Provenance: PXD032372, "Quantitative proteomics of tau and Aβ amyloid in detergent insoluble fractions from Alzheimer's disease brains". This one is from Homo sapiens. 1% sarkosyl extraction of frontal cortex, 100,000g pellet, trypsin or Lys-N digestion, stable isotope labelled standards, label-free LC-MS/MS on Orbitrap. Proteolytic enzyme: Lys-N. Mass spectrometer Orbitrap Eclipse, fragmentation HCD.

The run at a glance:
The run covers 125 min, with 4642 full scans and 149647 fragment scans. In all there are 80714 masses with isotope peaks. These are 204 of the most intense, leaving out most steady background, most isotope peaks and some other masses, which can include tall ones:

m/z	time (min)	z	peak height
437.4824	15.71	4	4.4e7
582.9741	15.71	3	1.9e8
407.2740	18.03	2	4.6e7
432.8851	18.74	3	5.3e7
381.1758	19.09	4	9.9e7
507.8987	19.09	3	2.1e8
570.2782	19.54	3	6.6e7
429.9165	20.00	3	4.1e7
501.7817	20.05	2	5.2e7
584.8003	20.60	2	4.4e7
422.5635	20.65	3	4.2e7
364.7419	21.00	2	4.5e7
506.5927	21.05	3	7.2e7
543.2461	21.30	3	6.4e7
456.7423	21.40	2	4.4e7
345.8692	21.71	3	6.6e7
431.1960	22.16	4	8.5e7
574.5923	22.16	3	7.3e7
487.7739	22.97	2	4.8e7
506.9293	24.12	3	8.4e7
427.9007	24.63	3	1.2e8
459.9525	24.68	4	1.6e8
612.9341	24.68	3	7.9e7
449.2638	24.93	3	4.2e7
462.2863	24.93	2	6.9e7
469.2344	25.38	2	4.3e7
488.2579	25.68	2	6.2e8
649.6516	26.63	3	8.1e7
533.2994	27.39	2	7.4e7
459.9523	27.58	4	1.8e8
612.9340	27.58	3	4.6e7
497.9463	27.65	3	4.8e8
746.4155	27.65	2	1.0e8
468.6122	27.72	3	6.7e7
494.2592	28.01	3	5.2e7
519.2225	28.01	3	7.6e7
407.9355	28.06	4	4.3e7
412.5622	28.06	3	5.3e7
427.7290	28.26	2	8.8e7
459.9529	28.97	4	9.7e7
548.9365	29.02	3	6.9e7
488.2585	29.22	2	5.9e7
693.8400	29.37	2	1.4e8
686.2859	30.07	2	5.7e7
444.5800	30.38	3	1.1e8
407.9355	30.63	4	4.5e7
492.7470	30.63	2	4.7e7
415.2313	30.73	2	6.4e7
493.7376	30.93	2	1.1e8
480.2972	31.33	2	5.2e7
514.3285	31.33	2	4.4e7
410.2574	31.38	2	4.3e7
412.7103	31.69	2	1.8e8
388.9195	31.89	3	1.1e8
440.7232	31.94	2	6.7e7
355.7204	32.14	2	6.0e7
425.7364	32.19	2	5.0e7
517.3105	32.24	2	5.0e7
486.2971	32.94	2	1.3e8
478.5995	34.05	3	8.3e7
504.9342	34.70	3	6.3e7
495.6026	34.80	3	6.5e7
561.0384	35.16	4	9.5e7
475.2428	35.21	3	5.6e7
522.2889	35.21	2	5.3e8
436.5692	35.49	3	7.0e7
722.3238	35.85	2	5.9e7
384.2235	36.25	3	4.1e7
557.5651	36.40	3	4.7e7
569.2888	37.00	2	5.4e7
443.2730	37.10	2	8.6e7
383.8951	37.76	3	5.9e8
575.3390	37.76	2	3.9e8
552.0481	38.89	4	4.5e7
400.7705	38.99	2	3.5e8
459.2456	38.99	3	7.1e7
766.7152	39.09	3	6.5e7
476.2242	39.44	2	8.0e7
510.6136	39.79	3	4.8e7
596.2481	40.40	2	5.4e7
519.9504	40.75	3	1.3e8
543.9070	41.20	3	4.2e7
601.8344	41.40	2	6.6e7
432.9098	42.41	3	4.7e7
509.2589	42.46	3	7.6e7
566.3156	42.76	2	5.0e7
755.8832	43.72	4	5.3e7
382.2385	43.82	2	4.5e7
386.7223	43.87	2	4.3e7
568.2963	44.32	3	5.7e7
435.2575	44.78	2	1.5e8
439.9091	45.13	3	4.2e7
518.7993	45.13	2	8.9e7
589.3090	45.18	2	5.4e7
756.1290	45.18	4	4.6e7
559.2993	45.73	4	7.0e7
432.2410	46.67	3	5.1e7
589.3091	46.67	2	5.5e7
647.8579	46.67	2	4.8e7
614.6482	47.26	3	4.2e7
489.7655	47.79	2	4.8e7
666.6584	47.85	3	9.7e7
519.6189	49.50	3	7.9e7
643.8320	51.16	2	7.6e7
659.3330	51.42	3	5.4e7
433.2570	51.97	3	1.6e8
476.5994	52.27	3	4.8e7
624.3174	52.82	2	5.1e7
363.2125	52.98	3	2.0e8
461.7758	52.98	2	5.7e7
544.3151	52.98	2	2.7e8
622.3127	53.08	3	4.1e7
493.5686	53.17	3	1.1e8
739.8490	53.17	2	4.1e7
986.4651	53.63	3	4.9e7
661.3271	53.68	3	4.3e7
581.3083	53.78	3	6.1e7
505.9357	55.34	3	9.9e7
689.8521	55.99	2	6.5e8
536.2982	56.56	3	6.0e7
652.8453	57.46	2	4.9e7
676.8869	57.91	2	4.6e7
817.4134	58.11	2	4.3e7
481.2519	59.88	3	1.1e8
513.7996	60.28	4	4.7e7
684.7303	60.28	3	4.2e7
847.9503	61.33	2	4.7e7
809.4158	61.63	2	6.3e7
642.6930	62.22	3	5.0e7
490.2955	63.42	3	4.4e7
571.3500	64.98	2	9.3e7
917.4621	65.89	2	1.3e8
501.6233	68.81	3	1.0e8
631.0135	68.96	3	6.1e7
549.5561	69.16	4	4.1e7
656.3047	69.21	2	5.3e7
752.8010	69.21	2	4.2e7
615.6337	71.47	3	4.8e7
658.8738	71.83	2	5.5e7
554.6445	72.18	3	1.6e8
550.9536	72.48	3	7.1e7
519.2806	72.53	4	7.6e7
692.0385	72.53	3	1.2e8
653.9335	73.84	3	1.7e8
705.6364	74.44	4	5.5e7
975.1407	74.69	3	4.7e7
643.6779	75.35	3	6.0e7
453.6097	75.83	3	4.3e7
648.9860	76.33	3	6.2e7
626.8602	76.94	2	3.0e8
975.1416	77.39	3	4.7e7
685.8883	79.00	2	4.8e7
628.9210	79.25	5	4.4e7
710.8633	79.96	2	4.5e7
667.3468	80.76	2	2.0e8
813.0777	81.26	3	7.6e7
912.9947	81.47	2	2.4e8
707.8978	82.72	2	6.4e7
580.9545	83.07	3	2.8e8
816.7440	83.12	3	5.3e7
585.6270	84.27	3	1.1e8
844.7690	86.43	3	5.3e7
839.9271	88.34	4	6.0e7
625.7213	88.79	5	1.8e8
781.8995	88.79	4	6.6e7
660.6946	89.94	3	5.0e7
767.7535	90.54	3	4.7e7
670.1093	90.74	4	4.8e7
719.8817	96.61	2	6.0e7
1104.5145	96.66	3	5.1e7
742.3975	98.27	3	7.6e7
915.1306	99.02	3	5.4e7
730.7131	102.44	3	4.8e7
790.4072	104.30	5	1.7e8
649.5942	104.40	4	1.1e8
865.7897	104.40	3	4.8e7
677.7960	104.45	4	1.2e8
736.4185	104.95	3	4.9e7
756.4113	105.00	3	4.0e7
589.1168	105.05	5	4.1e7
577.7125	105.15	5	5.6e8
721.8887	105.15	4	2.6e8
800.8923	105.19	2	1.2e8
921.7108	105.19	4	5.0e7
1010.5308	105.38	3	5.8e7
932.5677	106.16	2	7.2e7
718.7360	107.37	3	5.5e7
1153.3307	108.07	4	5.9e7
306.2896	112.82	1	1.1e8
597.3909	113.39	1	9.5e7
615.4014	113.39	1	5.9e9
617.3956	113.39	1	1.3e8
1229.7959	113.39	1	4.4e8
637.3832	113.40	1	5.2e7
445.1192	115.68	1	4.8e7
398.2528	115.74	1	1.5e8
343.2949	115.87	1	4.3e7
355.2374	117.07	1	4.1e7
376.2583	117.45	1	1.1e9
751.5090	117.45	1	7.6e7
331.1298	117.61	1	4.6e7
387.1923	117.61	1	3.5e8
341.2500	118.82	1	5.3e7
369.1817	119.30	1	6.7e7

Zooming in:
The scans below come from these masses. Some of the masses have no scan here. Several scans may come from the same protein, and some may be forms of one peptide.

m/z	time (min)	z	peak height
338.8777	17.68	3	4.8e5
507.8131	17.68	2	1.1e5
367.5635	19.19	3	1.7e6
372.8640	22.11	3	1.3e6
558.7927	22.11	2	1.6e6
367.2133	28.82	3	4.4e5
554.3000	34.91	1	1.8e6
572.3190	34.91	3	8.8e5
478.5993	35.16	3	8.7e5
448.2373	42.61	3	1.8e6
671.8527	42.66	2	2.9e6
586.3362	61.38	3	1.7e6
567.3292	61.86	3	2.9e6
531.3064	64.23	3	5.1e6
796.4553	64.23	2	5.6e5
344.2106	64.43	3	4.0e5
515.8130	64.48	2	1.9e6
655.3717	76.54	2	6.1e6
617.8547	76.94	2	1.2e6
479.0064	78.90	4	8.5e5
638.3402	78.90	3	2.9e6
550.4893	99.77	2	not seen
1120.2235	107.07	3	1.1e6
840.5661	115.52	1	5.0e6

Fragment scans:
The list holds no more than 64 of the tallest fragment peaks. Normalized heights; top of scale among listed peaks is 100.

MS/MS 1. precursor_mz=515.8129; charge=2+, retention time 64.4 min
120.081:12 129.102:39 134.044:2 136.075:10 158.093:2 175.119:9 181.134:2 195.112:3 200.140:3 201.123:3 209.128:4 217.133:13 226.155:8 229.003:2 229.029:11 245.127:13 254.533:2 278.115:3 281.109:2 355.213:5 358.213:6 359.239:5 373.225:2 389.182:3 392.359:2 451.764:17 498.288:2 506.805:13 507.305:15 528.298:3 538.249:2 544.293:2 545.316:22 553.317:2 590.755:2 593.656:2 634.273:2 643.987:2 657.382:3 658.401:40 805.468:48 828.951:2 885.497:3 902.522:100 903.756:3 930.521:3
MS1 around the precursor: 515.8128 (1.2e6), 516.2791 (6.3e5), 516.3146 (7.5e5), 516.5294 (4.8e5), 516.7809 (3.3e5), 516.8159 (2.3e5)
Explained peaks: 120.081 -> immonium F; 158.093 -> y1-17; 175.119 -> y1; 209.128 -> b2-17; 217.133 -> int. PF-28; 226.155 -> b2; 245.127 -> int. PF; 355.213 -> b3-18; 358.213 -> int. PFL; 359.239 -> y3; 373.225 -> b3; 451.764 -> y7(2+); 506.805 -> parent-18(2+); 507.305 -> parent-18(2+) iso1; 544.293 -> int. PFLW; 545.316 -> y4; 658.401 -> y5; 805.468 -> y6; 885.497 -> y7-17; 902.522 -> y7
Candidate: KPFLWLAR
Probability: 99%
Not ruled out: none

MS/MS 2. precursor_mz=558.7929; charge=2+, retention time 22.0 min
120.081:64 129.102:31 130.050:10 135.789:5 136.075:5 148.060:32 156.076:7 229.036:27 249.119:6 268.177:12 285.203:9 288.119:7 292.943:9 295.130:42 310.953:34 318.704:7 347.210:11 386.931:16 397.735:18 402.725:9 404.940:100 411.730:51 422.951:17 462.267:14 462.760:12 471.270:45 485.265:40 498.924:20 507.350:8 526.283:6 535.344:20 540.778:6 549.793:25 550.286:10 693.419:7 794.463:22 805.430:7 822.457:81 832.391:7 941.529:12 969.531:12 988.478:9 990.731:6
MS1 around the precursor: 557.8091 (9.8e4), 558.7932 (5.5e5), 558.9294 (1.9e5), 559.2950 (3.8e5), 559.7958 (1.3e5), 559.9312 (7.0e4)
Explained peaks: 120.081 -> immonium F; 130.050 -> y1-18; 148.060 -> y1; 268.177 -> b4(2+); 285.203 -> b2; 288.119 -> int. TGE; 295.130 -> y2; 318.704 -> b5(2+); 347.210 -> b6(2+); 402.725 -> b7-18(2+); 411.730 -> b7(2+); 485.265 -> b8(2+); 507.350 -> a4; 535.344 -> b4; 549.793 -> parent-18(2+); 550.286 -> parent-17(2+); 693.419 -> b6; 794.463 -> a7; 805.430 -> b7-17; 822.457 -> b7; 832.391 -> y7; 941.529 -> a8; 969.531 -> b8; 988.478 -> y8
Candidate: KRHLTGEFE
Probability: 99%
Not ruled out: none

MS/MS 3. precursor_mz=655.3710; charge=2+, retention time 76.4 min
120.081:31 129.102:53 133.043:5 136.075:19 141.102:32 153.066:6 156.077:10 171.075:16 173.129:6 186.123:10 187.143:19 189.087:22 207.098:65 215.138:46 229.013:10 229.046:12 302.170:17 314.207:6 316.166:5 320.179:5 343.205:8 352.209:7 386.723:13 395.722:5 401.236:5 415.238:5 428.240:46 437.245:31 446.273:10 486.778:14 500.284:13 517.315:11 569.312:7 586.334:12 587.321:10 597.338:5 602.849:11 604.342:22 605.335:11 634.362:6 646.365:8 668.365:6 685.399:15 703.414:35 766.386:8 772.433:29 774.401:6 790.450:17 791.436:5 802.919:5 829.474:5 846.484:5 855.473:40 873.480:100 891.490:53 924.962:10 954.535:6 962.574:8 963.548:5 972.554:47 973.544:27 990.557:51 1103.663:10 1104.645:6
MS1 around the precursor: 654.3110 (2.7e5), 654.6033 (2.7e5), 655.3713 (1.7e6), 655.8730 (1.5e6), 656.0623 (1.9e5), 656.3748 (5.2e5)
Explained peaks: 120.081 -> immonium F; 186.123 -> b1; 187.143 -> int. LT-28; 189.087 -> y2-18; 207.098 -> y2; 215.138 -> int. LT; 302.170 -> y3-18; 314.207 -> int. TVL; 316.166 -> b2-17; 320.179 -> y3; 343.205 -> b6-18(2+); 352.209 -> b6(2+); 386.723 -> b7-18(2+); 395.722 -> b7(2+); 401.236 -> y4-18; 437.245 -> b8-18(2+); 446.273 -> b3; 486.778 -> b9-18(2+); 500.284 -> b4-17; 517.315 -> b4; 586.334 -> b5-18; 587.321 -> b5-17; 602.849 -> b11(2+); 604.342 -> b5; 646.365 -> parent-18(2+); 685.399 -> b6-18; 703.414 -> b6; 772.433 -> b7-18; 790.450 -> b7; 873.480 -> b8-18; 891.490 -> b8; 972.554 -> b9-18; 973.544 -> b9-17; 990.557 -> b9; 1103.663 -> b10
Candidate: (+57.02)-KFLASVSTVLTS
Probability: 85%
Not ruled out: none of these [15%]

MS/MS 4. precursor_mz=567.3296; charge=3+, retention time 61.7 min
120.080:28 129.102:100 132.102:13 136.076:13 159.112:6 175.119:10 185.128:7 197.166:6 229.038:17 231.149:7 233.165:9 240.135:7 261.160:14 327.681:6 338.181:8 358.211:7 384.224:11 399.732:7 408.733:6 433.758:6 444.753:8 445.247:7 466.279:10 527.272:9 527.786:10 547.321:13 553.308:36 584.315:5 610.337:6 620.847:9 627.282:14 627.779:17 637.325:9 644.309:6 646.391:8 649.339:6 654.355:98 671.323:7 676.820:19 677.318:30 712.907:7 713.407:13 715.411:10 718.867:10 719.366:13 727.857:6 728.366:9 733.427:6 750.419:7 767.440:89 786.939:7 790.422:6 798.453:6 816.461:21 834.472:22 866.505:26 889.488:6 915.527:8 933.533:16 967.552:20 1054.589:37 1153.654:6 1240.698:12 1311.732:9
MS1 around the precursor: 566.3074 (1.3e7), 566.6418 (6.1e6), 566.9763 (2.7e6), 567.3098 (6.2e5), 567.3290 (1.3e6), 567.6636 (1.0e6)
Explained peaks: 120.080 -> immonium F; 136.076 -> immonium Y; 175.119 -> y1; 185.128 -> int. LA; 233.165 -> int. FL-28; 261.160 -> int. FL; 327.681 -> y5(2+); 338.181 -> y2; 358.211 -> b7-18(2+); 384.224 -> y6(2+); 408.733 -> b8-18(2+); 433.758 -> y7(2+); 466.279 -> y3; 547.321 -> b5; 553.308 -> y4; 620.847 -> y11(2+); 637.325 -> y5-17; 646.391 -> b6; 654.355 -> y5; 712.907 -> y13(2+); 715.411 -> b7-18; 733.427 -> b7; 750.419 -> y6-17; 767.440 -> y6; 816.461 -> b8-18; 834.472 -> b8; 866.505 -> y7; 915.527 -> b9-18; 933.533 -> b9; 967.552 -> y8; 1054.589 -> y9; 1153.654 -> y10; 1240.698 -> y11; 1311.732 -> y12
Candidate: KFLASVSTVLTSKYR
Probability: 99%
Not ruled out: none

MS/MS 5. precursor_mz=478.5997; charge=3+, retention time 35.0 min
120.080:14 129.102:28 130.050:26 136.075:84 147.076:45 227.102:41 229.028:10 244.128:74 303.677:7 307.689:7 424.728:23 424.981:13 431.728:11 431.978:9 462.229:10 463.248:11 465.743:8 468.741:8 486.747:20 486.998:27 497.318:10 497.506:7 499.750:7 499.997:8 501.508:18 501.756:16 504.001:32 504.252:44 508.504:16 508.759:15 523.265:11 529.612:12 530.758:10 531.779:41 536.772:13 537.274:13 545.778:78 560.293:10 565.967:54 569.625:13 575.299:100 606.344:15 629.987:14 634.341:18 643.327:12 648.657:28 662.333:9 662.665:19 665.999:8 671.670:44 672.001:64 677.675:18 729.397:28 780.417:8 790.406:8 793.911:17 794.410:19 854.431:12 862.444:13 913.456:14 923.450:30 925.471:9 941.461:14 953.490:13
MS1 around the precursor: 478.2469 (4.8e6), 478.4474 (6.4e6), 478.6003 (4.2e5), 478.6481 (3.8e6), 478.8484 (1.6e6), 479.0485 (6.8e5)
Explained peaks: none made
Candidate: not identified

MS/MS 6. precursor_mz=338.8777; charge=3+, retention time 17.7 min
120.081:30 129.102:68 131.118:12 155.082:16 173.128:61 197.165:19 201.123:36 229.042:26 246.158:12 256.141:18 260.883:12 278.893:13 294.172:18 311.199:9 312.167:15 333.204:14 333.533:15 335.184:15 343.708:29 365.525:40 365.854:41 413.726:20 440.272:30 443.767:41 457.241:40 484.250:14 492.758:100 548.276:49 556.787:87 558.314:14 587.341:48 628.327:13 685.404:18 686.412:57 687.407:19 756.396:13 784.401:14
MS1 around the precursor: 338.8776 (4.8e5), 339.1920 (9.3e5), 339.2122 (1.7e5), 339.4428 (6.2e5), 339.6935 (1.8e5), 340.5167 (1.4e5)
Explained peaks: 120.081 -> immonium F; 129.102 -> y1-18; 294.172 -> y4(2+); 333.204 -> parent-17(3+); 343.708 -> y5(2+); 440.272 -> y3; 443.767 -> y7(2+); 587.341 -> y4; 686.412 -> y5
Candidate: KSIVFHRK
Probability: 95%
Not ruled out: none

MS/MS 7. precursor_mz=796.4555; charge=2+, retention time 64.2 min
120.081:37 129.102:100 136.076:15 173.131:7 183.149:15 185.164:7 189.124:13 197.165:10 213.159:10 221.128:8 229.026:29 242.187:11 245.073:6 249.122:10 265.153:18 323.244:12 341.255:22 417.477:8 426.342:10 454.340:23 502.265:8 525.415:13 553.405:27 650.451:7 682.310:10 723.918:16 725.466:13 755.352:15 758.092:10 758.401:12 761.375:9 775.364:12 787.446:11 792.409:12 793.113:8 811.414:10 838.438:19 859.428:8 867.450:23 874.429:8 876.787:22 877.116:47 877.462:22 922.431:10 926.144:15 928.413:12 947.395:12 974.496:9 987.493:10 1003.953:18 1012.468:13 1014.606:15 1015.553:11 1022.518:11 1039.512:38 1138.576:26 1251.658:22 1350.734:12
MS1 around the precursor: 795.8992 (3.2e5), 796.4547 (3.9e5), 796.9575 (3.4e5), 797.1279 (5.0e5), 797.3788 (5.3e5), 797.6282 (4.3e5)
Explained peaks: 120.081 -> immonium F; 242.187 -> b2; 265.153 -> y2; 323.244 -> b3-18; 341.255 -> b3; 426.342 -> a4; 454.340 -> b4; 525.415 -> a5; 553.405 -> b5; 725.466 -> b7; 787.446 -> parent-18(2+); 867.450 -> y9; 1039.512 -> y11; 1138.576 -> y12; 1251.658 -> y13; 1350.734 -> y14
Candidate: KLVLVGDGGTGKTTFV
Probability: 90%
Not ruled out: none

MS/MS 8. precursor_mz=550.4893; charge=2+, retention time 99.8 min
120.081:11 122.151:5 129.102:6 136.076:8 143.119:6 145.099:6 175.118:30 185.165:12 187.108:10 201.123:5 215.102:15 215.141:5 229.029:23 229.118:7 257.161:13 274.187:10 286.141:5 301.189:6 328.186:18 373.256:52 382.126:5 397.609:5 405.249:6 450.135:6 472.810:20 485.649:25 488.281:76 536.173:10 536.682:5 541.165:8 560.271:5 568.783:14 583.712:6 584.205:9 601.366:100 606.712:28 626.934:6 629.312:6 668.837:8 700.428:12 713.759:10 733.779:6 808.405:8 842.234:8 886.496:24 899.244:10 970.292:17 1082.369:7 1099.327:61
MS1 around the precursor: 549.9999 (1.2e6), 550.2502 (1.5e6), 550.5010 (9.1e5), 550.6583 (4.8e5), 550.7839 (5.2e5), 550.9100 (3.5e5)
Explained peaks: none made
Candidate: no peptide assigned

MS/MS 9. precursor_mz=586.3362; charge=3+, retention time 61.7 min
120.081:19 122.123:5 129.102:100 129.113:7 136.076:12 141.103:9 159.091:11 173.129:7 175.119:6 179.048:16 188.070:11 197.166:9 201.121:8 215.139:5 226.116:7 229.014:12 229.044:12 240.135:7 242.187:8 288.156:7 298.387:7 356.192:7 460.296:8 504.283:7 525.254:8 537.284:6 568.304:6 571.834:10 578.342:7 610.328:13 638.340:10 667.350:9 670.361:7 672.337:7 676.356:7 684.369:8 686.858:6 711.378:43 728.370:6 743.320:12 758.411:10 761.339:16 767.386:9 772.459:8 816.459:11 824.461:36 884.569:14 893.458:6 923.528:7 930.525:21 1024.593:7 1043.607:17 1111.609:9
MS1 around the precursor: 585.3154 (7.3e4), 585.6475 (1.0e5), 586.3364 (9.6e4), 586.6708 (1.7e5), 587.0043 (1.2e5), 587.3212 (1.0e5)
Relative to scan 4, this peptide measures about 57.02 Da heavier. The peaks in common include that scan's y1. Moved by the same mass, divided by the ion's charge: scan 4's y4 to 610.328, y5 to 711.378, y5(2+) to 356.192, y6 to 824.461, y7 to 923.528.
Explained peaks: 120.081 -> immonium F; 129.113 -> immonium R; 136.076 -> immonium Y; 175.119 -> y1; 288.156 -> int. VST; 356.192 -> y5(2+); 460.296 -> b4; 504.283 -> y8-17(2+); 610.328 -> y4; 676.356 -> y12-17(2+); 711.378 -> y5; 816.459 -> b8-18; 824.461 -> y6; 923.528 -> y7; 1111.609 -> y9
Candidate: KFLASVSTVLTSK(+57.02)YR
Probability: 70%
Not ruled out: none of these [30%]

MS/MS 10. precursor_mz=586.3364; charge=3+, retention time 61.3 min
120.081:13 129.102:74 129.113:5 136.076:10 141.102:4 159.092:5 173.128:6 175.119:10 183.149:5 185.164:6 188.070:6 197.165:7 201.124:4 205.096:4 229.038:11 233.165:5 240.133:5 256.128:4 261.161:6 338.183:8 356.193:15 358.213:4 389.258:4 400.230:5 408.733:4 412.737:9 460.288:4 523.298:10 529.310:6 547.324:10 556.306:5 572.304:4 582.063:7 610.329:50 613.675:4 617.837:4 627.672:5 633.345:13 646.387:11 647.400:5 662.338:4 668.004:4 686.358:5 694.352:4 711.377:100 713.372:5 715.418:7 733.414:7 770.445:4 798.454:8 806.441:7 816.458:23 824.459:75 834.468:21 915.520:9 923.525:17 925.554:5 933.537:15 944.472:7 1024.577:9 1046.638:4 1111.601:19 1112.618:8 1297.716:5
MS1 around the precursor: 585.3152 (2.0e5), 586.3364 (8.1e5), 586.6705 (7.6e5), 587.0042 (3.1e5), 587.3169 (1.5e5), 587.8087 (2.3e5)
Against scan 4, this peptide measures about 57.02 Da heavier. The peaks in common include scan 4's b5, b6, b7, b8, b9, y1 and y2. Moved by the same mass, divided by the ion's charge: scan 4's y3 to 523.298, y4 to 610.329, y5 to 711.377, y5(2+) to 356.193, y6 to 824.459.
Explained peaks: 120.081 -> immonium F; 129.113 -> immonium R; 136.076 -> immonium Y; 173.128 -> int. TV-28; 175.119 -> y1; 201.124 -> int. TV; 233.165 -> int. FL-28; 261.161 -> int. FL; 338.183 -> y2; 356.193 -> y5(2+); 358.213 -> b7-18(2+); 389.258 -> b3; 408.733 -> b8-18(2+); 412.737 -> y6(2+); 460.288 -> b4; 523.298 -> y3; 529.310 -> b5-18; 547.324 -> b5; 556.306 -> y9(2+); 610.329 -> y4; 646.387 -> b6; 694.352 -> y5-17; 711.377 -> y5; 715.418 -> b7-18; 733.414 -> b7; 806.441 -> y6-18; 816.458 -> b8-18; 824.459 -> y6; 834.468 -> b8; 915.520 -> b9-18; 923.525 -> y7; 933.537 -> b9; 1024.577 -> y8; 1046.638 -> b10; 1111.601 -> y9; 1297.716 -> y11
Candidate: KFLASVSTVLTSK(+57.02)YR
Probability: 90%
Not ruled out: none

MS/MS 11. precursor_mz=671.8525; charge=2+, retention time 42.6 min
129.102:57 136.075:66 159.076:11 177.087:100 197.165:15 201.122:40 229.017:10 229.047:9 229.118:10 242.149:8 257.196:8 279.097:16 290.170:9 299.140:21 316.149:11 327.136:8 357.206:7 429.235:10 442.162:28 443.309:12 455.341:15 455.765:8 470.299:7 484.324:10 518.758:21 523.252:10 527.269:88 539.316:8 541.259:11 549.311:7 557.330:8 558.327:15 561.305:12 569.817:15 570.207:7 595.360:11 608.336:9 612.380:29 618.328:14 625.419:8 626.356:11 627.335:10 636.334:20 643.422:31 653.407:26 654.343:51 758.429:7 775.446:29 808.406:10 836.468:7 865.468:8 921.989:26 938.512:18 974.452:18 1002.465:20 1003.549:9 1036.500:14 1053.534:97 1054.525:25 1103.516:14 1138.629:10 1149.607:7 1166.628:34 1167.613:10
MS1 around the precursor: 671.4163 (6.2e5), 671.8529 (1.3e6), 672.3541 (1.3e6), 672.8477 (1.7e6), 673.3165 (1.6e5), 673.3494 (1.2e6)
Explained peaks: 136.075 -> immonium Y; 159.076 -> y2-18; 177.087 -> y2; 201.122 -> int. IS; 229.118 -> int. DI; 242.149 -> int. LQ; 257.196 -> b2; 279.097 -> int. YD; 290.170 -> y3; 299.140 -> int. YY-28; 316.149 -> int. DIS; 327.136 -> int. YY; 442.162 -> int. YYD; 484.324 -> b4; 518.758 -> b8-17(2+); 527.269 -> b8(2+); 595.360 -> b5-17; 612.380 -> b5; 618.328 -> b10-18(2+); 627.335 -> b10(2+); 775.446 -> b6; 938.512 -> b7; 1036.500 -> b8-17; 1053.534 -> b8; 1138.629 -> a9; 1166.628 -> b9
Candidate: KKNLQYYDISA
Probability: 99%
Not ruled out: none

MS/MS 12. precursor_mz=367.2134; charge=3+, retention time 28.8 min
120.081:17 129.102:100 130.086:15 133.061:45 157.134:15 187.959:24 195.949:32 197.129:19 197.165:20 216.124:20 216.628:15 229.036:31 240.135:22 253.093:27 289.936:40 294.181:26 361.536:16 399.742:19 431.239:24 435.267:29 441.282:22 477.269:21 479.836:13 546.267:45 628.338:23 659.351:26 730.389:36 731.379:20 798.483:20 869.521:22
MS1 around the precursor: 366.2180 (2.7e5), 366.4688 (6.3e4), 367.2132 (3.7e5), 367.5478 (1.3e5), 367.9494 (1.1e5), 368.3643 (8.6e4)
Explained peaks: 120.081 -> b2-18(2+); 129.102 -> y1-18; 130.086 -> y1-17; 216.124 -> y3(2+); 240.135 -> b2-17; 294.181 -> y2; 361.536 -> parent-17(3+); 431.239 -> y3; 441.282 -> b4; 546.267 -> y4; 659.351 -> y5; 730.389 -> y6
Candidate: KQLALDHFK
Probability: 99%
Not ruled out: none

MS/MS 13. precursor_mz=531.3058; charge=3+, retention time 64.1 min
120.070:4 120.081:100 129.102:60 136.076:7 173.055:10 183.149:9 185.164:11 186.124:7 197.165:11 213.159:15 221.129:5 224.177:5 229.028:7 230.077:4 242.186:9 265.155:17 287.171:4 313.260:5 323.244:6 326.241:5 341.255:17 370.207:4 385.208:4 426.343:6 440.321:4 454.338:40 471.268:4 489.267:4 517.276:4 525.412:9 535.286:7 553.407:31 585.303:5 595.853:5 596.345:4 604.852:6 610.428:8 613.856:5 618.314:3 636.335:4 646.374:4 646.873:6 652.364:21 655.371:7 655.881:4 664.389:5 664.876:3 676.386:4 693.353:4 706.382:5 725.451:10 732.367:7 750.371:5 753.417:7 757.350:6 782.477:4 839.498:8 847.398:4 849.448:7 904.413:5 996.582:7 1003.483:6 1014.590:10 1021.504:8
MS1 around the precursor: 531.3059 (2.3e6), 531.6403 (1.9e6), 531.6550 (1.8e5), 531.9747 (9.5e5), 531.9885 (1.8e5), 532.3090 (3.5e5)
Same neutral mass as scan 7, at another charge and at about the same time. The peaks in common include scan 7's b2, b3, b4, b5, b7 and y2.
Explained peaks: 120.081 -> immonium F; 173.055 -> int. GD; 185.164 -> int. LV-28; 186.124 -> int. GK; 213.159 -> int. LV; 224.177 -> b2-18; 230.077 -> int. GDG; 242.186 -> b2; 265.155 -> y2; 287.171 -> int. TGK; 313.260 -> a3; 323.244 -> b3-18; 341.255 -> b3; 385.208 -> int. LVGD; 426.343 -> a4; 454.338 -> b4; 525.412 -> a5; 553.407 -> b5; 604.852 -> b13-18(2+); 610.428 -> b6; 613.856 -> b13(2+); 652.364 -> y6; 655.371 -> b14-18(2+); 664.389 -> b14(2+); 725.451 -> b7; 753.417 -> y7; 782.477 -> b8; 839.498 -> b9; 849.448 -> y9-18; 1021.504 -> y11-18
Candidate: KLVLVGDGGTGKTTFV
Probability: 99%
Not ruled out: none

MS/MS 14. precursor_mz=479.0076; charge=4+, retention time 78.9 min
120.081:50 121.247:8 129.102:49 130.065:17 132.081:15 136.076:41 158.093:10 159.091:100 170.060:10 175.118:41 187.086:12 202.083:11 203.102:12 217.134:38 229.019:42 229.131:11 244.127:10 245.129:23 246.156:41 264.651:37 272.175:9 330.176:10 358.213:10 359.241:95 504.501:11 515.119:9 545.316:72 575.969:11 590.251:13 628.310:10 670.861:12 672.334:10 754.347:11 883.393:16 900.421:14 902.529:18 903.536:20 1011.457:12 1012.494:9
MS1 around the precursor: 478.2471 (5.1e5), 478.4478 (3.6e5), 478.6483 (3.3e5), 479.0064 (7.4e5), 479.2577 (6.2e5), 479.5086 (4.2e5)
Relative to scan 1, the neutral mass is about 882.39 Da heavier. Shared peaks include scan 1's y1, y3, y4 and y7.
Explained peaks: 120.081 -> immonium F; 136.076 -> immonium Y; 158.093 -> y1-17; 159.091 -> immonium W; 175.118 -> y1; 202.083 -> int. SN; 217.134 -> int. PF-28; 229.131 -> y2-17; 245.129 -> int. PF; 246.156 -> y2; 264.651 -> y4-17(2+); 330.176 -> b3; 358.213 -> int. PFL; 359.241 -> y3; 545.316 -> y4; 590.251 -> b5-17; 628.310 -> b10(2+); 754.347 -> b6; 883.393 -> b7; 902.529 -> y7; 903.536 -> y7 iso1
Candidate: KSNYNFEKPFLWLAR
Probability: 99%
Not ruled out: none

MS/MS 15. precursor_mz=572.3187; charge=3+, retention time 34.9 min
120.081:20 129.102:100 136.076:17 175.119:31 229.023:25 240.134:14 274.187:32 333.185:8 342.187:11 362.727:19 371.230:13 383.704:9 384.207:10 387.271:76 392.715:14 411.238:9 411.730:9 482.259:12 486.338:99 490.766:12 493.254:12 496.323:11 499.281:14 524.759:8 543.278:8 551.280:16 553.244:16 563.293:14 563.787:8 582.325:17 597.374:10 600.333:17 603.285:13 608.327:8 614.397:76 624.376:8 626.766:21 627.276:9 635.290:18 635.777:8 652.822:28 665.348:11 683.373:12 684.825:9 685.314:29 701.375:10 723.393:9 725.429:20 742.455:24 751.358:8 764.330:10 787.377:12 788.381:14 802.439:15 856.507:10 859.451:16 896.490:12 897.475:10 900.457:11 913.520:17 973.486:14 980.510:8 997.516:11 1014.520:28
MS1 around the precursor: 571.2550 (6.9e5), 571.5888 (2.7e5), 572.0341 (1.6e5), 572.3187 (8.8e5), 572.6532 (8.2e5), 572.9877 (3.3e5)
Explained peaks: 175.119 -> y1; 240.134 -> b2-18; 274.187 -> y2; 342.187 -> b6-18(2+); 371.230 -> b3; 387.271 -> y3; 392.715 -> b7-18(2+); 482.259 -> b4-17; 486.338 -> y4; 499.281 -> b4; 551.280 -> b10(2+); 582.325 -> b5-18; 597.374 -> y5-17; 600.333 -> b5; 614.397 -> y5; 683.373 -> b6-18; 701.375 -> b6; 725.429 -> y6-17; 742.455 -> y6; 856.507 -> y7; 859.451 -> b8; 896.490 -> y8-17; 913.520 -> y8; 973.486 -> b9
Candidate: KEIQTTTGNQQVLVR
Probability: 99%
Not ruled out: none

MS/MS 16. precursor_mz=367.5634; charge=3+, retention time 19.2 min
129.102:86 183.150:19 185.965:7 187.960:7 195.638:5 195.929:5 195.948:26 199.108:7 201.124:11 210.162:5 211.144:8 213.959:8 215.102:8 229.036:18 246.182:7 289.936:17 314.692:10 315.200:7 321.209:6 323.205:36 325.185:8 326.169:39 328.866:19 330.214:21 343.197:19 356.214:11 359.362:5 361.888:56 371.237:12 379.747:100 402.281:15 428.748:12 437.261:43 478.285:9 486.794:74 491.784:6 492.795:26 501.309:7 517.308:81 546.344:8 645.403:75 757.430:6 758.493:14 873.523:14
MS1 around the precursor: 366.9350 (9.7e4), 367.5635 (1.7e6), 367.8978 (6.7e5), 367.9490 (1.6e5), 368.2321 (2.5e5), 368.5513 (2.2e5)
Explained peaks: 210.162 -> b2-18; 211.144 -> b2-17; 215.102 -> int. VD; 246.182 -> y2; 314.692 -> y5-17(2+); 315.200 -> a3; 323.205 -> y5(2+); 325.185 -> b3-18; 326.169 -> b3-17; 343.197 -> b3; 361.888 -> parent-17(3+); 371.237 -> y6-17(2+); 379.747 -> y6(2+); 402.281 -> y3; 428.748 -> y7-17(2+); 437.261 -> y7(2+); 478.285 -> y8-17(2+); 486.794 -> y8(2+); 517.308 -> y4; 645.403 -> y5; 758.493 -> y6; 873.523 -> y7
Candidate: KVDIKDRKV
Probability: 99%
Not ruled out: none

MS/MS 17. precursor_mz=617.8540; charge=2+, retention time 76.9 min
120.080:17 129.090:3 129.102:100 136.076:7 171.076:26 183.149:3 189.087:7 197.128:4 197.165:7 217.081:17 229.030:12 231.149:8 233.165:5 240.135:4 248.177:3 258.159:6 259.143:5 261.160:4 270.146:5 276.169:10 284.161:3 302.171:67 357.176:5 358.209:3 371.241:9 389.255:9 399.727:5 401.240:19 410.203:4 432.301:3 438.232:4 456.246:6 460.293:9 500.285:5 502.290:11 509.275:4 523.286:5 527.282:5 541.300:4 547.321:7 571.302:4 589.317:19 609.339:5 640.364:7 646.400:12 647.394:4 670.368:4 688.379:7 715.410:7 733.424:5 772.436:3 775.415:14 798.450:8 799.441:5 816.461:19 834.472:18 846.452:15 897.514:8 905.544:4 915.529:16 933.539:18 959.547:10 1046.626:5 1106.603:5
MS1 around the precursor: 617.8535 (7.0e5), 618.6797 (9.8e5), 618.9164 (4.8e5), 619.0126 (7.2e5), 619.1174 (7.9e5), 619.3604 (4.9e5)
Explained peaks: 120.080 -> immonium F; 171.076 -> y2-18; 189.087 -> y2; 233.165 -> int. FL-28; 248.177 -> a2; 258.159 -> b2-18; 259.143 -> b2-17; 261.160 -> int. FL; 276.169 -> b2; 284.161 -> y3-18; 302.171 -> y3; 358.209 -> b7-18(2+); 371.241 -> b3-18; 389.255 -> b3; 401.240 -> y4; 460.293 -> b4; 502.290 -> y5; 547.321 -> b5; 571.302 -> y6-18; 589.317 -> y6; 609.339 -> parent-17(2+); 646.400 -> b6; 670.368 -> y7-18; 688.379 -> y7; 715.410 -> b7-18; 733.424 -> b7; 775.415 -> y8; 816.461 -> b8-18; 834.472 -> b8; 846.452 -> y9; 905.544 -> a9; 915.529 -> b9-18; 933.539 -> b9; 959.547 -> y10; 1046.626 -> b10; 1106.603 -> y11
Candidate: KFLASVSTVLTS(-18.01)
Probability: 45%
Not ruled out: KFLASVSTVLT(-18.01)S [45%]

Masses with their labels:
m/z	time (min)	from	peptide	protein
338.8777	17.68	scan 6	KSIVFHRK	RAN
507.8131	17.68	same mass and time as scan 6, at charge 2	KSIVFHRK	RAN
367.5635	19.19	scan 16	KVDIKDRKV	RAN
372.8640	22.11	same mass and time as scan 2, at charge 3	KRHLTGEFE	RAN
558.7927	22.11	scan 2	KRHLTGEFE	RAN
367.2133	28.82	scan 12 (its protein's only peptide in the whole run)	KQLALDHFK	ATL3 (rests on one peptide)
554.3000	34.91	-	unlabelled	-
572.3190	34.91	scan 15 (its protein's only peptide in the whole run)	KEIQTTTGNQQVLVR	RDH11 (rests on one peptide)
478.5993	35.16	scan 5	unlabelled	-
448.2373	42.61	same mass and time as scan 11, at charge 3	KKNLQYYDISA	RAN
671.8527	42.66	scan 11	KKNLQYYDISA	RAN
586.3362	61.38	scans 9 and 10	KFLASVSTVLTSK(+57.02)YR	HBA1 (or a close relative)
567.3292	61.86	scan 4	KFLASVSTVLTSKYR	HBA1 (or a close relative)
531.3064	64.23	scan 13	KLVLVGDGGTGKTTFV	RAN
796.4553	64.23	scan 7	KLVLVGDGGTGKTTFV	RAN
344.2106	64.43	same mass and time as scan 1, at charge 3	KPFLWLAR	RAN
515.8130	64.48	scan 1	KPFLWLAR	RAN
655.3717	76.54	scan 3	(+57.02)-KFLASVSTVLTS	HBA1 (or a close relative)
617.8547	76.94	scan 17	KFLASVSTVLTS(-18.01) (site uncertain)	HBA1 (or a close relative)
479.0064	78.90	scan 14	KSNYNFEKPFLWLAR	RAN
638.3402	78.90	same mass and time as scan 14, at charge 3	KSNYNFEKPFLWLAR	RAN
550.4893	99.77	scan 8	unlabelled	-
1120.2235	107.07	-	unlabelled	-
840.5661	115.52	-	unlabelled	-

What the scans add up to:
- Scans 1, 2, 6, 7, 11, 13, 14 and 16: 7 peptides of GTP-binding nuclear protein Ran (RAN, P62826). These scans cover residues 12-36, 123-131 and 134-166 of its 216 residues.
- Scans 3, 4, 10 and 17: 2 peptides of Hemoglobin subunit alpha (HBA1, P69905). These scans cover residues 128-142 of its 142 residues. Scan 9 may belong here too.